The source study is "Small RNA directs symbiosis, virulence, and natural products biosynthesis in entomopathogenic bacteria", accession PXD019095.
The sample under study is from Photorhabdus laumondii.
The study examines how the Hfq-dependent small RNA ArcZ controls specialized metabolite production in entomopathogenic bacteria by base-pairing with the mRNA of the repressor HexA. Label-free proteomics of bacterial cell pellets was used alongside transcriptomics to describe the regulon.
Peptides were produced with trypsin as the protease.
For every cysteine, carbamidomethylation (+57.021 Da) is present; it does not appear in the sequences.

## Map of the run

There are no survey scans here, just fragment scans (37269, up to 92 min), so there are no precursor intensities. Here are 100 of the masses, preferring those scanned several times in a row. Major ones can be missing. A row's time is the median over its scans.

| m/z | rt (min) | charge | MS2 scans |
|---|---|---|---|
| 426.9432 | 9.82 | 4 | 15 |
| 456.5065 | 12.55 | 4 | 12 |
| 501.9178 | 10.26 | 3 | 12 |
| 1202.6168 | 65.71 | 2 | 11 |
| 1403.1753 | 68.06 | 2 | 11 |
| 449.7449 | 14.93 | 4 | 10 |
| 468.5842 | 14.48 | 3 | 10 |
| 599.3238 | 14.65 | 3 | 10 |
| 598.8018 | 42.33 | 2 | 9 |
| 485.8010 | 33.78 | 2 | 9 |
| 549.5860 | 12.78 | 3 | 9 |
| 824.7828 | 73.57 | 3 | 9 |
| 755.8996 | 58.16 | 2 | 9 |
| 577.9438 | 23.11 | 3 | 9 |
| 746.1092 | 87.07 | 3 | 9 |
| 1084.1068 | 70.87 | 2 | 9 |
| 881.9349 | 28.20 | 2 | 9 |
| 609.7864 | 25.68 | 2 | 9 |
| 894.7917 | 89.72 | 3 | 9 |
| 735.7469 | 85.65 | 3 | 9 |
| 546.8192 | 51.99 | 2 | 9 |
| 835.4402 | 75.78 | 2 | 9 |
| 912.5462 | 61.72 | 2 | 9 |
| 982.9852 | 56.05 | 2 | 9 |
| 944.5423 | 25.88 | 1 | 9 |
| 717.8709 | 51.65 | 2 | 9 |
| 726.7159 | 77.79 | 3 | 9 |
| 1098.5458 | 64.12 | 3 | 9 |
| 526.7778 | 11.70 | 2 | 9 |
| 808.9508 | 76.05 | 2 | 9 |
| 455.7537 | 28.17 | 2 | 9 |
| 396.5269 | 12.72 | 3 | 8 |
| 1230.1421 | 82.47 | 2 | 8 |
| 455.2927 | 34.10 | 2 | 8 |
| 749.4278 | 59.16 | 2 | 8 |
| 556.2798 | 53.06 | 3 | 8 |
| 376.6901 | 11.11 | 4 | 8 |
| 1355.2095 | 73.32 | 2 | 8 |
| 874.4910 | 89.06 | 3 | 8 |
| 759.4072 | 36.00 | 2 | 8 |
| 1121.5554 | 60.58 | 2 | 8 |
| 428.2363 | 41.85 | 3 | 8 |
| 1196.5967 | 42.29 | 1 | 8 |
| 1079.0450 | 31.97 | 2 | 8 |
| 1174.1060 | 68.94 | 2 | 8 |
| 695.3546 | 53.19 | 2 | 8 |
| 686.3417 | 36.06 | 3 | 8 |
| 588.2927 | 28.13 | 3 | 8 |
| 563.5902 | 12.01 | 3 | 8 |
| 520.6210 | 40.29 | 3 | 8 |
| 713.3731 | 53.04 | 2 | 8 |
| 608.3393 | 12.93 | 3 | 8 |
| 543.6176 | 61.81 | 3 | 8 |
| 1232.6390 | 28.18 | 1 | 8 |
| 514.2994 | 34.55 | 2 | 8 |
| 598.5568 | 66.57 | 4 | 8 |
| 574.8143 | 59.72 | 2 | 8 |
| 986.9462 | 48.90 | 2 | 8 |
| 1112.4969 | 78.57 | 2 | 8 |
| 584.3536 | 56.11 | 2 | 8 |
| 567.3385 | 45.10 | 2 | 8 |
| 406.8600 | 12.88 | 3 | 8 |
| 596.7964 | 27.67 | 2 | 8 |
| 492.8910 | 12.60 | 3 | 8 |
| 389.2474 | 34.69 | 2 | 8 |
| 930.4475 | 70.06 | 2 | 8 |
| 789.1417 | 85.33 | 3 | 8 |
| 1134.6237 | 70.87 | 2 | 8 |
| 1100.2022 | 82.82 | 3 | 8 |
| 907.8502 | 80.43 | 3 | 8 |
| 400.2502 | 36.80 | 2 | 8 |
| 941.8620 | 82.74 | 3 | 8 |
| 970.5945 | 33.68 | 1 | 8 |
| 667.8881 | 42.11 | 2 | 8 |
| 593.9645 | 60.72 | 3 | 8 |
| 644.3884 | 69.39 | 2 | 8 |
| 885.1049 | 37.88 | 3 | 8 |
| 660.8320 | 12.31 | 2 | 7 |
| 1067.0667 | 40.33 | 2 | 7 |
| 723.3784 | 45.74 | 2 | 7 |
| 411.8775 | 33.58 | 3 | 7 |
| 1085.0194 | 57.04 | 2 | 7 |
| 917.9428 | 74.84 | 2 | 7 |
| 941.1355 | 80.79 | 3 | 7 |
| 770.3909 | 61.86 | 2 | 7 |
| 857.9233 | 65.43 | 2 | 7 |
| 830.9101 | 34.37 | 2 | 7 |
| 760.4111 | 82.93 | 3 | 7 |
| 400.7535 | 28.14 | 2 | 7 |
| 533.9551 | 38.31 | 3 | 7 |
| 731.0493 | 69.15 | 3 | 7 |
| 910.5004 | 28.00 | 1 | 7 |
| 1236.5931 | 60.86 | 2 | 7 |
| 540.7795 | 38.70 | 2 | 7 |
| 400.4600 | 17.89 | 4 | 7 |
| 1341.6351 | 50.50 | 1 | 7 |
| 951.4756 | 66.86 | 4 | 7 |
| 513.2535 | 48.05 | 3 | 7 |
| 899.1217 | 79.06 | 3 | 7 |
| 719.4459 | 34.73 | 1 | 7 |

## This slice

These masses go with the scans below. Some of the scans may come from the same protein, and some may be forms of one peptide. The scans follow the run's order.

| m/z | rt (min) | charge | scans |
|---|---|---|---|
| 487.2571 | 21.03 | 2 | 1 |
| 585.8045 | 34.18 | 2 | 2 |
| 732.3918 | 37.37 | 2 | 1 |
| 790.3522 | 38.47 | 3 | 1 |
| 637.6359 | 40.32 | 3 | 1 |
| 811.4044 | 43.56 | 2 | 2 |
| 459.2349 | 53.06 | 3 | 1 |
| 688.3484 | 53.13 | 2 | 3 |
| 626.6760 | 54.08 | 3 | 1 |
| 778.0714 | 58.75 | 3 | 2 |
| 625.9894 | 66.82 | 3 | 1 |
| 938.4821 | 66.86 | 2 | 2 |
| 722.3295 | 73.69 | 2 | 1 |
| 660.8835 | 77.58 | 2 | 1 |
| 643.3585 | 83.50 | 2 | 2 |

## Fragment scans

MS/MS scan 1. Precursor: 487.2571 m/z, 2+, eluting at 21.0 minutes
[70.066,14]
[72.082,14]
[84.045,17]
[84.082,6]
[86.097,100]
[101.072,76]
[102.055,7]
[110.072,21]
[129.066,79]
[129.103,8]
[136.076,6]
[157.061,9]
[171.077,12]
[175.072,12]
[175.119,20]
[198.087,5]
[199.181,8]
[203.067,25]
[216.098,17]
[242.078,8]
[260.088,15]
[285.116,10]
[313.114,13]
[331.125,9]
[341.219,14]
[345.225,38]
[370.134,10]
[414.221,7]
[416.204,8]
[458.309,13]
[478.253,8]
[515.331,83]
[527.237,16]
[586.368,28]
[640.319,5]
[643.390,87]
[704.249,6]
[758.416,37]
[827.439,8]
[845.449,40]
Potential peptides:
- GASDGAGLGIR (99%)
Source protein: GTPase Obg (obg, Q7MYX6)
Peak assignments: immonium L/I = 86.097; a2 = 101.072; b2 = 129.066; int. SD-CO = 175.072; y1 = 175.119; b3-H2O = 198.087; int. SD = 203.067; b3 = 216.098; int. SDG-H2O = 242.078; int. SDG = 260.088; b4-H2O = 313.114; b4 = 331.125; int. GLGI = 341.219; y3 = 345.225; b5-H2O = 370.134; y9-H2O^2 = 414.221; y4 = 458.309; parent-H2O^2 = 478.253; y5 = 515.331; y6 = 586.368; y7 = 643.390; y8 = 758.416; y9-H2O = 827.439; y9 = 845.449

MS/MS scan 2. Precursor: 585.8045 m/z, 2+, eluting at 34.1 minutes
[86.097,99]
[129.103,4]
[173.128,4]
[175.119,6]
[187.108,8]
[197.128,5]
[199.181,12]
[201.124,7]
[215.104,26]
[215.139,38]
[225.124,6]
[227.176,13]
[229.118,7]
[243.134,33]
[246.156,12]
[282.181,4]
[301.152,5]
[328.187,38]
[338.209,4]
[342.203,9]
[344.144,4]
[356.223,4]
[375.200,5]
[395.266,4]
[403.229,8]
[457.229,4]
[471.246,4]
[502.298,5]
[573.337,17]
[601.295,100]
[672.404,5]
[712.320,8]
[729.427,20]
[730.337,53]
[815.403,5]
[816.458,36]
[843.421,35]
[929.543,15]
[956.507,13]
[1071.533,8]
Potential peptides:
- VDLLEPEEAR (99%)
Source protein: GTPase Obg (obg, Q7MYX6)
Peak assignments: immonium L/I = 86.097; y1 = 175.119; a2 = 187.108; int. LL-CO = 199.181; int. DL-CO = 201.124; b2 = 215.104; int. LL = 227.176; int. DL = 229.118; y2 = 246.156; y5^2 = 301.152; b3 = 328.187; int. DLL = 342.203; y3 = 375.200; int. DLLE = 471.246; y5 = 601.295; y6-H2O = 712.320; y6 = 730.337; y7 = 843.421; y8 = 956.507; y9 = 1071.533
Probably mixed in: ELLSGVAVNAAK (2+, m/z 586.34): b2 = 243.134; b3 = 356.223; y4 = 403.229; y5 = 502.298; y6 = 573.337; y7 = 672.404; y8 = 729.427; y9 = 816.458; y10 = 929.543

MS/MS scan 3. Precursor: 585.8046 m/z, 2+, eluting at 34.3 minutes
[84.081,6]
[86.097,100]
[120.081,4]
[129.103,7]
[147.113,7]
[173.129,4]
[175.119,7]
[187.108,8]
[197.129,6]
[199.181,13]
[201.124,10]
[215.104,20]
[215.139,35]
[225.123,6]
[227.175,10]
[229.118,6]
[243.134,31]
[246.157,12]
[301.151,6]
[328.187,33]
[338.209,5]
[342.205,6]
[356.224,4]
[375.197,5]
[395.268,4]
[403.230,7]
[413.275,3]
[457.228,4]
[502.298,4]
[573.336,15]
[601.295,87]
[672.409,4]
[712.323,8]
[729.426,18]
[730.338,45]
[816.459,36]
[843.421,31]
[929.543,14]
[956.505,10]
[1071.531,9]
The same precursor as scan 2 and at about the same time. Recurring here: scan 2's y2, y3, y5, y5^2, y6, y7, y8 and y9.
Potential peptides:
- VDLLEPEEAR (99%)
Source protein: GTPase Obg (obg, Q7MYX6)
Peak assignments: immonium L/I = 86.097; y1 = 175.119; a2 = 187.108; int. LL-CO = 199.181; int. DL-CO = 201.124; b2 = 215.104; int. LL = 227.175; int. DL = 229.118; y2 = 246.157; y5^2 = 301.151; b3 = 328.187; int. DLL = 342.205; y3 = 375.197; y5 = 601.295; y6-H2O = 712.323; y6 = 730.338; y7 = 843.421; y8 = 956.505; y9 = 1071.531
Probably mixed in: ELLSGVAVNAAK (2+, m/z 586.34): y1 = 147.113; b2 = 243.134; b3 = 356.224; y4 = 403.230; y5 = 502.298; y6 = 573.336; y7 = 672.409; y8 = 729.426; y9 = 816.459; y10 = 929.543

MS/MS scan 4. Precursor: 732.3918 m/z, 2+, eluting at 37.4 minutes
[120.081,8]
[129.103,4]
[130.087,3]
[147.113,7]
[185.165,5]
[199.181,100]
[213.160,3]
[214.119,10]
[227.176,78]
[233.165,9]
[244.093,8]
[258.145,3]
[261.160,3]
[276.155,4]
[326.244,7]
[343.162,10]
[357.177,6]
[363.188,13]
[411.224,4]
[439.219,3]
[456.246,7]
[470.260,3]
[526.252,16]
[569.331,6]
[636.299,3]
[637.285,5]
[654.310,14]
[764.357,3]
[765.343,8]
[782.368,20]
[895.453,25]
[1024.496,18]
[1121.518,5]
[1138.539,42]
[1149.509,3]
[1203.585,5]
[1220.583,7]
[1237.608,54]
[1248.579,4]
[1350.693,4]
Potential peptides:
- IIVNELQQYSEK (99%)
Source protein: GTPase Obg (obg, Q7MYX6)
Peak assignments: y1-H2O = 129.103; y1-NH3 = 130.087; y1 = 147.113; int. IV-CO = 185.165; a2 = 199.181; int. IV = 213.160; int. VN = 214.119; b2 = 227.176; int. NE = 244.093; y2-H2O = 258.145; y2 = 276.155; b3 = 326.244; int. VNE = 343.162; int. NEL = 357.177; y3 = 363.188; int. IVNE = 456.246; y4 = 526.252; b5 = 569.331; y5-H2O = 636.299; y5-NH3 = 637.285; y5 = 654.310; y6-H2O = 764.357; y6-NH3 = 765.343; y6 = 782.368; y7 = 895.453; y8 = 1024.496; y9-NH3 = 1121.518; y9 = 1138.539; y10-NH3 = 1220.583; y10 = 1237.608; y11 = 1350.693

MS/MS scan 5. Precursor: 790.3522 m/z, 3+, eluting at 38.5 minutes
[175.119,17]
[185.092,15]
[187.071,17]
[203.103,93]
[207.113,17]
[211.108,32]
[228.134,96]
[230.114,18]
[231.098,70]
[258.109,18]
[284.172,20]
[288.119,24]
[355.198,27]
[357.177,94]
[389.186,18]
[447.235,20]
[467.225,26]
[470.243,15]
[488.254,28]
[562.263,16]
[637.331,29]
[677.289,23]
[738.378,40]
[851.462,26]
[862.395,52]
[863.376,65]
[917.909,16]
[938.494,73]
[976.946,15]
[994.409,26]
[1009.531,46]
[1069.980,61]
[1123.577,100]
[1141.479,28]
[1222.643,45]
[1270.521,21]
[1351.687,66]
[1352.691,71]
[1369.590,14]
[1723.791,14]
Potential peptides:
- TEGETQPEKVEFMWDDYHK (99%)
Source protein: GTPase Obg (obg, Q7MYX6)
Peak assignments: a2 = 203.103; b2 = 231.098; y2 = 284.172; b3 = 288.119; int. PEK = 355.198; y3 = 447.235; y4 = 562.263; y5 = 677.289; y13^2 = 862.395; y6 = 863.376; y14-NH3^2 = 917.909; y15^2 = 976.946; y7 = 994.409; y17^2 = 1069.980; y8 = 1141.479; y9 = 1270.521; y10 = 1369.590; y13 = 1723.791
Probably mixed in: VQEVNASLTGIYER (2+, m/z 789.91): y1 = 175.119; b2 = 228.134; b3 = 357.177; y3 = 467.225; y5 = 637.331; y6 = 738.378; y7 = 851.462; y8 = 938.494; y9 = 1009.531; y10 = 1123.577; y11 = 1222.643; y12 = 1351.687

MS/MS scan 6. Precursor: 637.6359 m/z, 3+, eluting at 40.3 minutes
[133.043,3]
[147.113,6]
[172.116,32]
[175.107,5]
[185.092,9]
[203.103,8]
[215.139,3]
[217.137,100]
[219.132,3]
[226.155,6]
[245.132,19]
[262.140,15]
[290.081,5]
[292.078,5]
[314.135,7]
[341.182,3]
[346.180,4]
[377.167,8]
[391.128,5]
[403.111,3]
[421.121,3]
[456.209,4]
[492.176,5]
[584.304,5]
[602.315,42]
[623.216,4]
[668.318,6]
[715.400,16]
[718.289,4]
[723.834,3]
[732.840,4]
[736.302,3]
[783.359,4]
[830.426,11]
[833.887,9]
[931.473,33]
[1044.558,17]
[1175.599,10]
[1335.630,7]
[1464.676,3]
Potential peptides: not identified

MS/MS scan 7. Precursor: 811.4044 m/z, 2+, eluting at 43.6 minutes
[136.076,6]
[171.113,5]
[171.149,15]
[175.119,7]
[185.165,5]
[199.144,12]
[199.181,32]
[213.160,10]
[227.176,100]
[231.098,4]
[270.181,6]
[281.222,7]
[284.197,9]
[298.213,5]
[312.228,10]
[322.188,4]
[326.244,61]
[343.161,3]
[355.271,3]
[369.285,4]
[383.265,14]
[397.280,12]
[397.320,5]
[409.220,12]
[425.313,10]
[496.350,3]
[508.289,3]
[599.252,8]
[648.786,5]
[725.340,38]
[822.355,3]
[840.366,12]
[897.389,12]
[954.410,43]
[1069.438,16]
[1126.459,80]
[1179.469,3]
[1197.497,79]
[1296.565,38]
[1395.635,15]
Potential peptides:
- ILVVAGDGGN(+0.98)GCVSFR (99%)
Source protein: GTPase Obg (obg, Q7MYX6)
Peak assignments: int. VA = 171.113; int. VV-CO = 171.149; y1 = 175.119; int. LV-CO = 185.165; int. VV = 199.144; a2 = 199.181; int. LV = 213.160; b2 = 227.176; int. VVA = 270.181; int. LVV = 312.228; y2 = 322.188; b3 = 326.244; int. VAGD = 343.161; int. LVVA = 383.265; a4 = 397.320; y3 = 409.220; b4 = 425.313; b5 = 496.350; y4 = 508.289; y12^2 = 599.252; y13^2 = 648.786; y6 = 725.340; y7-H2O = 822.355; y7 = 840.366; y8 = 897.389; y9 = 954.410; y10 = 1069.438; y11 = 1126.459; y12 = 1197.497; y13 = 1296.565; y14 = 1395.635

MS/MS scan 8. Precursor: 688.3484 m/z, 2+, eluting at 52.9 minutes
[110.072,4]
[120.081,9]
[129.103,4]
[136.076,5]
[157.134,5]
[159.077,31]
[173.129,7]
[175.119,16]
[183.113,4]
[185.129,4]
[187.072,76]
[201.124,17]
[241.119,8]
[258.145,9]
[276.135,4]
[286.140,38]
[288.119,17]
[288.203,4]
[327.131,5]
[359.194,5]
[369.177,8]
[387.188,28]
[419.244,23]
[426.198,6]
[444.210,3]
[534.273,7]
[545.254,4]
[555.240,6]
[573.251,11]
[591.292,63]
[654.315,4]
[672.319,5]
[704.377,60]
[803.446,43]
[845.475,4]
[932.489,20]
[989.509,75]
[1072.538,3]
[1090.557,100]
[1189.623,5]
Potential peptides:
- DAVTGEVLGDMIR (99%)
Source protein: GTPase Obg (obg, Q7MYX6)
Peak assignments: a2 = 159.077; int. VT-CO = 173.129; y1 = 175.119; int. VT-H2O = 183.113; b2 = 187.072; int. VT = 201.124; a3 = 258.145; b3 = 286.140; int. TGE = 288.119; y2 = 288.203; a4 = 359.194; b4-H2O = 369.177; b4 = 387.188; y3 = 419.244; b5-H2O = 426.198; b5 = 444.210; y4 = 534.273; a6 = 545.254; b6-H2O = 555.240; b6 = 573.251; y5 = 591.292; b7-H2O = 654.315; b7 = 672.319; y6 = 704.377; y7 = 803.446; y8 = 932.489; y9 = 989.509; y10-H2O = 1072.538; y10 = 1090.557; y11 = 1189.623

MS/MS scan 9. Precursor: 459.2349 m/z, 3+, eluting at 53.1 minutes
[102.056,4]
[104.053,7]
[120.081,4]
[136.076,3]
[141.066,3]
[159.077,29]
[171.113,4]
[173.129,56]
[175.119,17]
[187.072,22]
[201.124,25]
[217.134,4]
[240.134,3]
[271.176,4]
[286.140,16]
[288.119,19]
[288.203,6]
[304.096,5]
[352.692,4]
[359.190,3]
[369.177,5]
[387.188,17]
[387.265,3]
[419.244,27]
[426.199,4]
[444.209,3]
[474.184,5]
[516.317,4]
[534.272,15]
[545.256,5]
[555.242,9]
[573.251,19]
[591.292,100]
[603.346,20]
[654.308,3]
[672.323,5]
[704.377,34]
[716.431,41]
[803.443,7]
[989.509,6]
Same neutral mass as scan 8, at another charge and at about the same time. Recurring here: scan 8's y1, y2, y3, y4, y5, y6, y7 and y9.
Potential peptides:
- DAVTGEVLGDMIR (99%)
Source protein: GTPase Obg (obg, Q7MYX6)
Peak assignments: immonium E = 102.056; immonium M = 104.053; a2 = 159.077; int. AV = 171.113; int. VT-CO = 173.129; y1 = 175.119; b2 = 187.072; int. VT = 201.124; y2-NH3 = 271.176; b3 = 286.140; int. TGE = 288.119; y2 = 288.203; int. GDM = 304.096; y6^2 = 352.692; a4 = 359.190; b4-H2O = 369.177; b4 = 387.188; y3 = 419.244; b5-H2O = 426.199; b5 = 444.209; y4 = 534.272; a6 = 545.256; b6-H2O = 555.242; b6 = 573.251; y5 = 591.292; b7-H2O = 654.308; b7 = 672.323; y6 = 704.377; y7 = 803.443; y9 = 989.509

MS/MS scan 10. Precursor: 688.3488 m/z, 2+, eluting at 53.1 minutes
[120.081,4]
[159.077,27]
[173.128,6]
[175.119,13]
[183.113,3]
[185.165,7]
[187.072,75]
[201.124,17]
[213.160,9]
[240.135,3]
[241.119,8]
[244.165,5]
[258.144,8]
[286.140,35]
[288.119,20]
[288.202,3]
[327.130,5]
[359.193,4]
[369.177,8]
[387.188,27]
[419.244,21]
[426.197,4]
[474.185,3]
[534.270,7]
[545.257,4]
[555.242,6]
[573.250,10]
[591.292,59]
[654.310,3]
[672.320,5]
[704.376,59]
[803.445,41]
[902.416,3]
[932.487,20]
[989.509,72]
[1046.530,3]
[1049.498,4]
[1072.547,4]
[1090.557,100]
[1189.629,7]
The same neutral mass as scan 9, at another charge and at about the same time. Recurring here: that scan's y1, y2, y3, y4, y5, y6, y7 and y9.
Potential peptides:
- DAVTGEVLGDMIR (99%)
Source protein: GTPase Obg (obg, Q7MYX6)
Peak assignments: a2 = 159.077; int. VT-CO = 173.128; y1 = 175.119; int. VT-H2O = 183.113; int. VL-CO = 185.165; b2 = 187.072; int. VT = 201.124; int. VL = 213.160; a3 = 258.144; b3 = 286.140; int. TGE = 288.119; y2 = 288.202; a4 = 359.193; b4-H2O = 369.177; b4 = 387.188; y3 = 419.244; b5-H2O = 426.197; y4 = 534.270; a6 = 545.257; b6-H2O = 555.242; b6 = 573.250; y5 = 591.292; b7-H2O = 654.310; b7 = 672.320; y6 = 704.376; y7 = 803.445; y8 = 932.487; y9 = 989.509; y10-H2O = 1072.547; y10 = 1090.557; y11 = 1189.629

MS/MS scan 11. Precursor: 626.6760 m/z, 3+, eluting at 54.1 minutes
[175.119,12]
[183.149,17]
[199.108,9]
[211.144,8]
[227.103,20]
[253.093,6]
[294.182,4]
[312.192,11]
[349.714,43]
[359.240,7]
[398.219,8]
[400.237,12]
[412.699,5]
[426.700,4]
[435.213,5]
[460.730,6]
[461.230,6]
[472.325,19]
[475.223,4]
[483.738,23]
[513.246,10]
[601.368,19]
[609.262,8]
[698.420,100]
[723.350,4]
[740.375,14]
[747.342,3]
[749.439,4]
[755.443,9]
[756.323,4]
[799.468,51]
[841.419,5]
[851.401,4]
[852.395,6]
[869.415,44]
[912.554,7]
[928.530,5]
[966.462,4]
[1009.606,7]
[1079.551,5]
Potential peptides:
- LFHDLNEPITPELALR (99%)
Source protein: Photorhabdus luminescens subsp. laumondii TTO1 complete genome segment 16/17 (plu4608, Q7MYR5)
Peak assignments: y1 = 175.119; int. PI-CO = 183.149; int. TP = 199.108; int. PI = 211.144; int. EP = 227.103; int. HD = 253.093; int. PIT-H2O = 294.182; int. PIT = 312.192; y6^2 = 349.714; y3 = 359.240; b3 = 398.219; y7^2 = 400.237; b7-NH3^2 = 426.700; b7^2 = 435.213; y4 = 472.325; b8-NH3^2 = 475.223; b8^2 = 483.738; b4 = 513.246; y5 = 601.368; y6 = 698.420; b6-NH3 = 723.350; b6 = 740.375; y7 = 799.468; a7 = 841.419; b7-H2O = 851.401; b7-NH3 = 852.395; b7 = 869.415; y8 = 912.554; b8 = 966.462; y9 = 1009.606; b9 = 1079.551

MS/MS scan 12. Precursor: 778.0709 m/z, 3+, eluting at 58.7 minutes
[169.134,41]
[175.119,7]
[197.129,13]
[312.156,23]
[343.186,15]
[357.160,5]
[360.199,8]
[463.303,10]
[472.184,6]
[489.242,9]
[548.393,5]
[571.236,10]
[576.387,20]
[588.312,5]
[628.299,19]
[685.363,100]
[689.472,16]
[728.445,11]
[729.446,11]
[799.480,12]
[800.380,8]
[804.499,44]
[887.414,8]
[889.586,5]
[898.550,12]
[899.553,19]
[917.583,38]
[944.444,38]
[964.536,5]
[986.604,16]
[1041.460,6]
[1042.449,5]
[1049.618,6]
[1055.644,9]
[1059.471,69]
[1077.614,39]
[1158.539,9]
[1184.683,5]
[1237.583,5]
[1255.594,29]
Potential peptides:
- VLLHLIDICPVDGSDPVENAR (99%)
Source protein: GTPase Obg (obg, Q7MYX6)
Peak assignments: int. PV-CO = 169.134; y1 = 175.119; int. PV = 197.129; int. PVD = 312.156; y6^2 = 343.186; int. CPV = 357.160; y3 = 360.199; b4 = 463.303; int. CPVD = 472.184; y4 = 489.242; a5 = 548.393; int. PVDGSD = 571.236; b5 = 576.387; y5 = 588.312; y12^2 = 628.299; y6 = 685.363; b6 = 689.472; b7 = 804.499; a8 = 889.586; b8 = 917.583; y9 = 944.444; y10-H2O = 1041.460; y10-NH3 = 1042.449; a9 = 1049.618; y10 = 1059.471; b9 = 1077.614; y11 = 1158.539; y12-H2O = 1237.583; y12 = 1255.594

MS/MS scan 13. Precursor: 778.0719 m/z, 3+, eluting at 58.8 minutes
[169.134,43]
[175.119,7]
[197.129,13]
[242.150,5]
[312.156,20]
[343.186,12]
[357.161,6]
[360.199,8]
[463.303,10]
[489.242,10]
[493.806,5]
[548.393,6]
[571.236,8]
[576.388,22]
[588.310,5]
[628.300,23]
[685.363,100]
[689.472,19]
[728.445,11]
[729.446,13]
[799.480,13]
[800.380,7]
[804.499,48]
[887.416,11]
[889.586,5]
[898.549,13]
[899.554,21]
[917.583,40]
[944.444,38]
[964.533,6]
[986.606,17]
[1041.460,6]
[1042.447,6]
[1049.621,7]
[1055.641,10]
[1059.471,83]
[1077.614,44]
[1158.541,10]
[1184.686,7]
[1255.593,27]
The same precursor as scan 12 and at about the same time. Shared peaks include scan 12's y5, y6, y6^2, y9, y10, y11, y12 and y12^2.
Potential peptides:
- VLLHLIDICPVDGSDPVENAR (99%)
Source protein: GTPase Obg (obg, Q7MYX6)
Peak assignments: int. PV-CO = 169.134; y1 = 175.119; int. PV = 197.129; int. PVD = 312.156; y6^2 = 343.186; int. CPV = 357.161; y3 = 360.199; b4 = 463.303; y4 = 489.242; a5 = 548.393; int. PVDGSD = 571.236; b5 = 576.388; y5 = 588.310; y12^2 = 628.300; y6 = 685.363; b6 = 689.472; b7 = 804.499; y8 = 887.416; a8 = 889.586; b8 = 917.583; y9 = 944.444; y10-H2O = 1041.460; y10-NH3 = 1042.447; a9 = 1049.621; y10 = 1059.471; b9 = 1077.614; y11 = 1158.541; y12 = 1255.593
Probably mixed in: AAVEEGVVAGGGVALVR (2+, m/z 777.44): b3 = 242.150; y8 = 728.445; y9 = 799.480; y10 = 898.549

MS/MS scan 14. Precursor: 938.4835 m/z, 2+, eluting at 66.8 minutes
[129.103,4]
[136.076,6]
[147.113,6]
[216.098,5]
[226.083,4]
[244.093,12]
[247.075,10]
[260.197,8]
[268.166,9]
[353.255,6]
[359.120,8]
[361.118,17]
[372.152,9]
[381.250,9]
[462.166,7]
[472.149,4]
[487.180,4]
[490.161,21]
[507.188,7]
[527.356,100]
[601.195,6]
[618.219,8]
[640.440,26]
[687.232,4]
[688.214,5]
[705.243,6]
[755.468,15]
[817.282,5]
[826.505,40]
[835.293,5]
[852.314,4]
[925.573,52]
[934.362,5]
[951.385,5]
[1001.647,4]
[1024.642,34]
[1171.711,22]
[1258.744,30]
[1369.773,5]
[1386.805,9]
Potential peptides:
- MDNEQSFVVADIPGLIK (99%)
Source protein: GTPase Obg (obg, Q7MYX6)
Peak assignments: y1-H2O = 129.103; y1 = 147.113; int. QS = 216.098; int. NE-H2O = 226.083; int. NE = 244.093; b2 = 247.075; y2 = 260.197; int. IPG = 268.166; int. DNE = 359.120; b3 = 361.118; int. NEQ = 372.152; int. IPGL = 381.250; a4 = 462.166; b4-H2O = 472.149; int. DNEQ = 487.180; b4 = 490.161; y5 = 527.356; b5-NH3 = 601.195; b5 = 618.219; y6 = 640.440; y7 = 755.468; y8 = 826.505; b7-NH3 = 835.293; b7 = 852.314; y9 = 925.573; b8-NH3 = 934.362; b8 = 951.385; y10 = 1024.642; y11 = 1171.711; y12 = 1258.744; y13-NH3 = 1369.773; y13 = 1386.805

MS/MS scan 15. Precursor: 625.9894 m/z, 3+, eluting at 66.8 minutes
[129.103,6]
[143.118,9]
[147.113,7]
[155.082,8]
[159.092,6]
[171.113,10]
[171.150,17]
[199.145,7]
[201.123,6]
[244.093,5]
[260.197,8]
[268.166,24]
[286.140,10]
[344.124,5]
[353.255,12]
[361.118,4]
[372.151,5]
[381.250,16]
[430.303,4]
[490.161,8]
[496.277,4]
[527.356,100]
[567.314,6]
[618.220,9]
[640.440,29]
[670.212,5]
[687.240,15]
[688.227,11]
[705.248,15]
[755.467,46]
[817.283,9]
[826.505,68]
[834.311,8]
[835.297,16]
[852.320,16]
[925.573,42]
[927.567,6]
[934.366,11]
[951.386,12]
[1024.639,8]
The same neutral mass as scan 14, at another charge and at about the same time. The peaks in common include scan 14's y1, y2, y5, y6, y7, y8, y9 and y10.
Potential peptides:
- MDNEQSFVVADIPGLIK (99%)
Source protein: GTPase Obg (obg, Q7MYX6)
Peak assignments: y1-H2O = 129.103; int. VA-CO = 143.118; y1 = 147.113; int. PG = 155.082; int. VA = 171.113; int. VV-CO = 171.150; int. VV = 199.145; int. NE = 244.093; y2 = 260.197; int. IPG = 268.166; int. VAD = 286.140; b3 = 361.118; int. NEQ = 372.151; int. IPGL = 381.250; y4 = 430.303; b4 = 490.161; y5 = 527.356; b5 = 618.220; y6 = 640.440; b6-H2O = 687.240; b6-NH3 = 688.227; b6 = 705.248; y7 = 755.467; y8 = 826.505; b7-H2O = 834.311; b7-NH3 = 835.297; b7 = 852.320; y9 = 925.573; b8-NH3 = 934.366; b8 = 951.386; y10 = 1024.639

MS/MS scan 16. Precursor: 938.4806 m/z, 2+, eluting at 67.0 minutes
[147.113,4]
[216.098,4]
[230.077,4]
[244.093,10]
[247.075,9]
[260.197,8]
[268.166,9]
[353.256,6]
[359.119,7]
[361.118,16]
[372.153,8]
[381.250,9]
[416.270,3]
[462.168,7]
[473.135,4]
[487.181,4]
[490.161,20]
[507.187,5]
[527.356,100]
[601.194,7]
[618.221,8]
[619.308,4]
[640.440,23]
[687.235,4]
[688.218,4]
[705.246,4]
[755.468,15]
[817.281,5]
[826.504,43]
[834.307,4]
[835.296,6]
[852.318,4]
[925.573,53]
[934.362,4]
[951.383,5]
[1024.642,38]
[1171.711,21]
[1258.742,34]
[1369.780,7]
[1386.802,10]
The same neutral mass as scan 15, at another charge and at about the same time. Shared peaks include scan 15's y1, y2, y5, y6, y7, y8, y9 and y10.
Potential peptides:
- MDNEQSFVVADIPGLIK (99%)
Source protein: GTPase Obg (obg, Q7MYX6)
Peak assignments: y1 = 147.113; int. QS = 216.098; int. DN = 230.077; int. NE = 244.093; b2 = 247.075; y2 = 260.197; int. IPG = 268.166; int. DNE = 359.119; b3 = 361.118; int. NEQ = 372.153; int. IPGL = 381.250; a4 = 462.168; b4-NH3 = 473.135; int. DNEQ = 487.181; b4 = 490.161; y5 = 527.356; b5-NH3 = 601.194; b5 = 618.221; y6 = 640.440; b6-H2O = 687.235; b6-NH3 = 688.218; b6 = 705.246; y7 = 755.468; y8 = 826.504; b7-H2O = 834.307; b7-NH3 = 835.296; b7 = 852.318; y9 = 925.573; b8-NH3 = 934.362; b8 = 951.383; y10 = 1024.642; y11 = 1171.711; y12 = 1258.742; y13-NH3 = 1369.780; y13 = 1386.802

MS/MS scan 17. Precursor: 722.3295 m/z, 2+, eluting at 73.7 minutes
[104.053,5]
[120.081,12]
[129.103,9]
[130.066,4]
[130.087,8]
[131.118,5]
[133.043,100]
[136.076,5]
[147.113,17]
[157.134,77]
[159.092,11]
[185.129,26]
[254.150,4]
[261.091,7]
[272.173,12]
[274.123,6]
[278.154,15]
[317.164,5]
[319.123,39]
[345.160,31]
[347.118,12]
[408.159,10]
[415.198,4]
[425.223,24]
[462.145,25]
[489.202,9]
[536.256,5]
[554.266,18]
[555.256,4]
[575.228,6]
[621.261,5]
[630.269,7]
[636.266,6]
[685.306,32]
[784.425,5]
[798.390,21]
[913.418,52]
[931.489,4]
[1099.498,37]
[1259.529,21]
Potential peptides:
- ALCWDIMEFMK (99%)
Source protein: GTPase Obg (obg, Q7MYX6)
Peak assignments: immonium M = 104.053; immonium F = 120.081; y1-H2O = 129.103; y1-NH3 = 130.087; immonium C(cam) = 133.043; y1 = 147.113; a2 = 157.134; immonium W = 159.092; b2 = 185.129; int. ME = 261.091; int. LC = 274.123; y2 = 278.154; a3 = 317.164; int. CW-CO = 319.123; b3 = 345.160; int. CW = 347.118; int. MEF = 408.159; int. WDI = 415.198; y3 = 425.223; int. CWD = 462.145; int. DIME = 489.202; y4-H2O = 536.256; y4 = 554.266; int. LCWD = 575.228; y9-H2O^2 = 621.261; y9^2 = 630.269; y5 = 685.306; y6 = 798.390; y7 = 913.418; y8 = 1099.498; y9 = 1259.529

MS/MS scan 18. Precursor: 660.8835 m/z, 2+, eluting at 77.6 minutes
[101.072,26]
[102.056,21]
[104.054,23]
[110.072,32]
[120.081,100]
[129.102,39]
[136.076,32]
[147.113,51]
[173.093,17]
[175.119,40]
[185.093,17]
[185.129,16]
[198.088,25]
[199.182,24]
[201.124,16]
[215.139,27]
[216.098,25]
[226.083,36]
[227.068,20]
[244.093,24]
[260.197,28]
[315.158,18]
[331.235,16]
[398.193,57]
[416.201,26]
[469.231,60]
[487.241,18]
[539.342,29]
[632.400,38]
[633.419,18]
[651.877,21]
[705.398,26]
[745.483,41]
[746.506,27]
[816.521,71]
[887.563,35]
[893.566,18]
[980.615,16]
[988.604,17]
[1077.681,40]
Potential peptides:
- QDPSFLFLILK (99%)
Source protein: Phosphoenolpyruvate synthase (GPY51_10155, A0A6L9JJ01)
Peak assignments: a1 = 101.072; immonium F = 120.081; y1-H2O = 129.102; y1 = 147.113; a2 = 216.098; b2-H2O = 226.083; b2-NH3 = 227.068; b2 = 244.093; y2 = 260.197; y9^2 = 539.342; y5 = 633.419; parent-H2O^2 = 651.877; int. PSFLFL = 705.398; y6 = 746.506; y7 = 893.566; y8 = 980.615; y9 = 1077.681

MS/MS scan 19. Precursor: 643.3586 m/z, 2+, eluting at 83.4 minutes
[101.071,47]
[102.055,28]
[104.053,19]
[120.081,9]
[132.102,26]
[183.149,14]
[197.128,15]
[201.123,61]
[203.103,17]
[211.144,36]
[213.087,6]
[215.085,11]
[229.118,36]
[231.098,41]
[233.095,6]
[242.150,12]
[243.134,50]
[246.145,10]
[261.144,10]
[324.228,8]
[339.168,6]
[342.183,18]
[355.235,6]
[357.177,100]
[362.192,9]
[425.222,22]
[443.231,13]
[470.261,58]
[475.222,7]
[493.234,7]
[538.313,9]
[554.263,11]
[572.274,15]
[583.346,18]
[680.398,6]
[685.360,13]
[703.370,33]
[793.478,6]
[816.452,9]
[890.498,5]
Potential peptides:
- DLQILPLMTEL (99%)
Source protein: Photorhabdus luminescens subsp. laumondii TTO1 complete genome segment 16/17 (plu4608, Q7MYR5)
Peak assignments: immonium Q = 101.071; immonium E = 102.055; immonium M = 104.053; y1 = 132.102; int. LP-CO = 183.149; a2 = 201.123; int. TE-CO = 203.103; int. LP = 211.144; int. TE-H2O = 213.087; int. MT-H2O = 215.085; b2 = 229.118; int. TE = 231.098; int. MT = 233.095; int. LQ = 242.150; y2-H2O = 243.134; y2 = 261.144; int. ILP = 324.228; b3-H2O = 339.168; int. PLM = 342.183; int. LQI = 355.235; b3 = 357.177; y3 = 362.192; int. PLMT = 443.231; b4 = 470.261; y4-H2O = 475.222; y4 = 493.234; int. PLMTE = 572.274; b5 = 583.346; b6 = 680.398; y6-H2O = 685.360; y6 = 703.370; b7 = 793.478; y7 = 816.452

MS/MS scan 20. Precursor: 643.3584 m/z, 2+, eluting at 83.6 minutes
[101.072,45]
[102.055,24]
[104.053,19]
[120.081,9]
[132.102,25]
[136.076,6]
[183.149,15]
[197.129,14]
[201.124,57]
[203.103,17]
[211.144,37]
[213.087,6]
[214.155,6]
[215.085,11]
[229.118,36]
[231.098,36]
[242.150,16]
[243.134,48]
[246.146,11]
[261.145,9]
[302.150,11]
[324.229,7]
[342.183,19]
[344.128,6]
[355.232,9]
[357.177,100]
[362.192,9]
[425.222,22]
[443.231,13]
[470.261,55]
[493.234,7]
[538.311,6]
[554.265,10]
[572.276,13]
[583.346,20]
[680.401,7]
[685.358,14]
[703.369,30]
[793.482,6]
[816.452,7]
Same precursor as scan 19 and at about the same time. The peaks in common include that scan's b6, b7, y1, y2, y3, y4, y6 and y7.
Potential peptides:
- DLQILPLMTEL (99%)
Source protein: Photorhabdus luminescens subsp. laumondii TTO1 complete genome segment 16/17 (plu4608, Q7MYR5)
Peak assignments: immonium Q = 101.072; immonium E = 102.055; immonium M = 104.053; y1 = 132.102; int. LP-CO = 183.149; a2 = 201.124; int. TE-CO = 203.103; int. LP = 211.144; int. TE-H2O = 213.087; int. LQ-CO = 214.155; b2 = 229.118; int. TE = 231.098; int. LQ = 242.150; y2-H2O = 243.134; y2 = 261.145; int. ILP = 324.229; int. PLM = 342.183; int. LQI = 355.232; b3 = 357.177; y3 = 362.192; int. PLMT = 443.231; b4 = 470.261; y4 = 493.234; int. PLMTE = 572.276; b5 = 583.346; b6 = 680.401; y6-H2O = 685.358; y6 = 703.369; b7 = 793.482; y7 = 816.452

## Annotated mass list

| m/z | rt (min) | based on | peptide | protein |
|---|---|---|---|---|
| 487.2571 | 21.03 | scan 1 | GASDGAGLGIR | obg |
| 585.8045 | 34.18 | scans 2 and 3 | VDLLEPEEAR | obg |
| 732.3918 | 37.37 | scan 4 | IIVNELQQYSEK | obg |
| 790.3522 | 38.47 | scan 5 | TEGETQPEKVEFMWDDYHK | obg |
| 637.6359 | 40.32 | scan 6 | unknown | - |
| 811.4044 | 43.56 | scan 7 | ILVVAGDGGN(+0.98)GCVSFR | obg |
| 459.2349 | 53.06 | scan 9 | DAVTGEVLGDMIR | obg |
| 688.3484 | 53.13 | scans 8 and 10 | DAVTGEVLGDMIR | obg |
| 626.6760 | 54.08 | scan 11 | LFHDLNEPITPELALR | Photorhabdus luminescens subsp. laumondii TTO1 complete genome segment 16/17 (Q7MYR5) |
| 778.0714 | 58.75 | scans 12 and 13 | VLLHLIDICPVDGSDPVENAR | obg |
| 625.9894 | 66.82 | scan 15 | MDNEQSFVVADIPGLIK | obg |
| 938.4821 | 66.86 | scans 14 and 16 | MDNEQSFVVADIPGLIK | obg |
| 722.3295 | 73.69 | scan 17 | ALCWDIMEFMK | obg |
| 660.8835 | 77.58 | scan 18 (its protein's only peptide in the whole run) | QDPSFLFLILK | Phosphoenolpyruvate synthase (A0A6L9JJ01) (rests on one peptide) |
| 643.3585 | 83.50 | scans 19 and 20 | DLQILPLMTEL | Photorhabdus luminescens subsp. laumondii TTO1 complete genome segment 16/17 (Q7MYR5) |

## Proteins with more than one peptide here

- Scans 1, 2, 3, 4, 5, 7, 8, 9, 10, 12, 13, 14, 15, 16 and 17: 9 peptides of GTPase Obg (obg, Q7MYX6). These scans cover residues 9-24, 98-110, 203-230, 240-272, 285-294, 323-333 and 342-360 of its 391 residues.
- Scans 11, 19 and 20: 2 peptides of Photorhabdus luminescens subsp. laumondii TTO1 complete genome segment 16/17 (plu4608, Q7MYR5). These scans cover residues 10-25 and 234-244 of its 244 residues.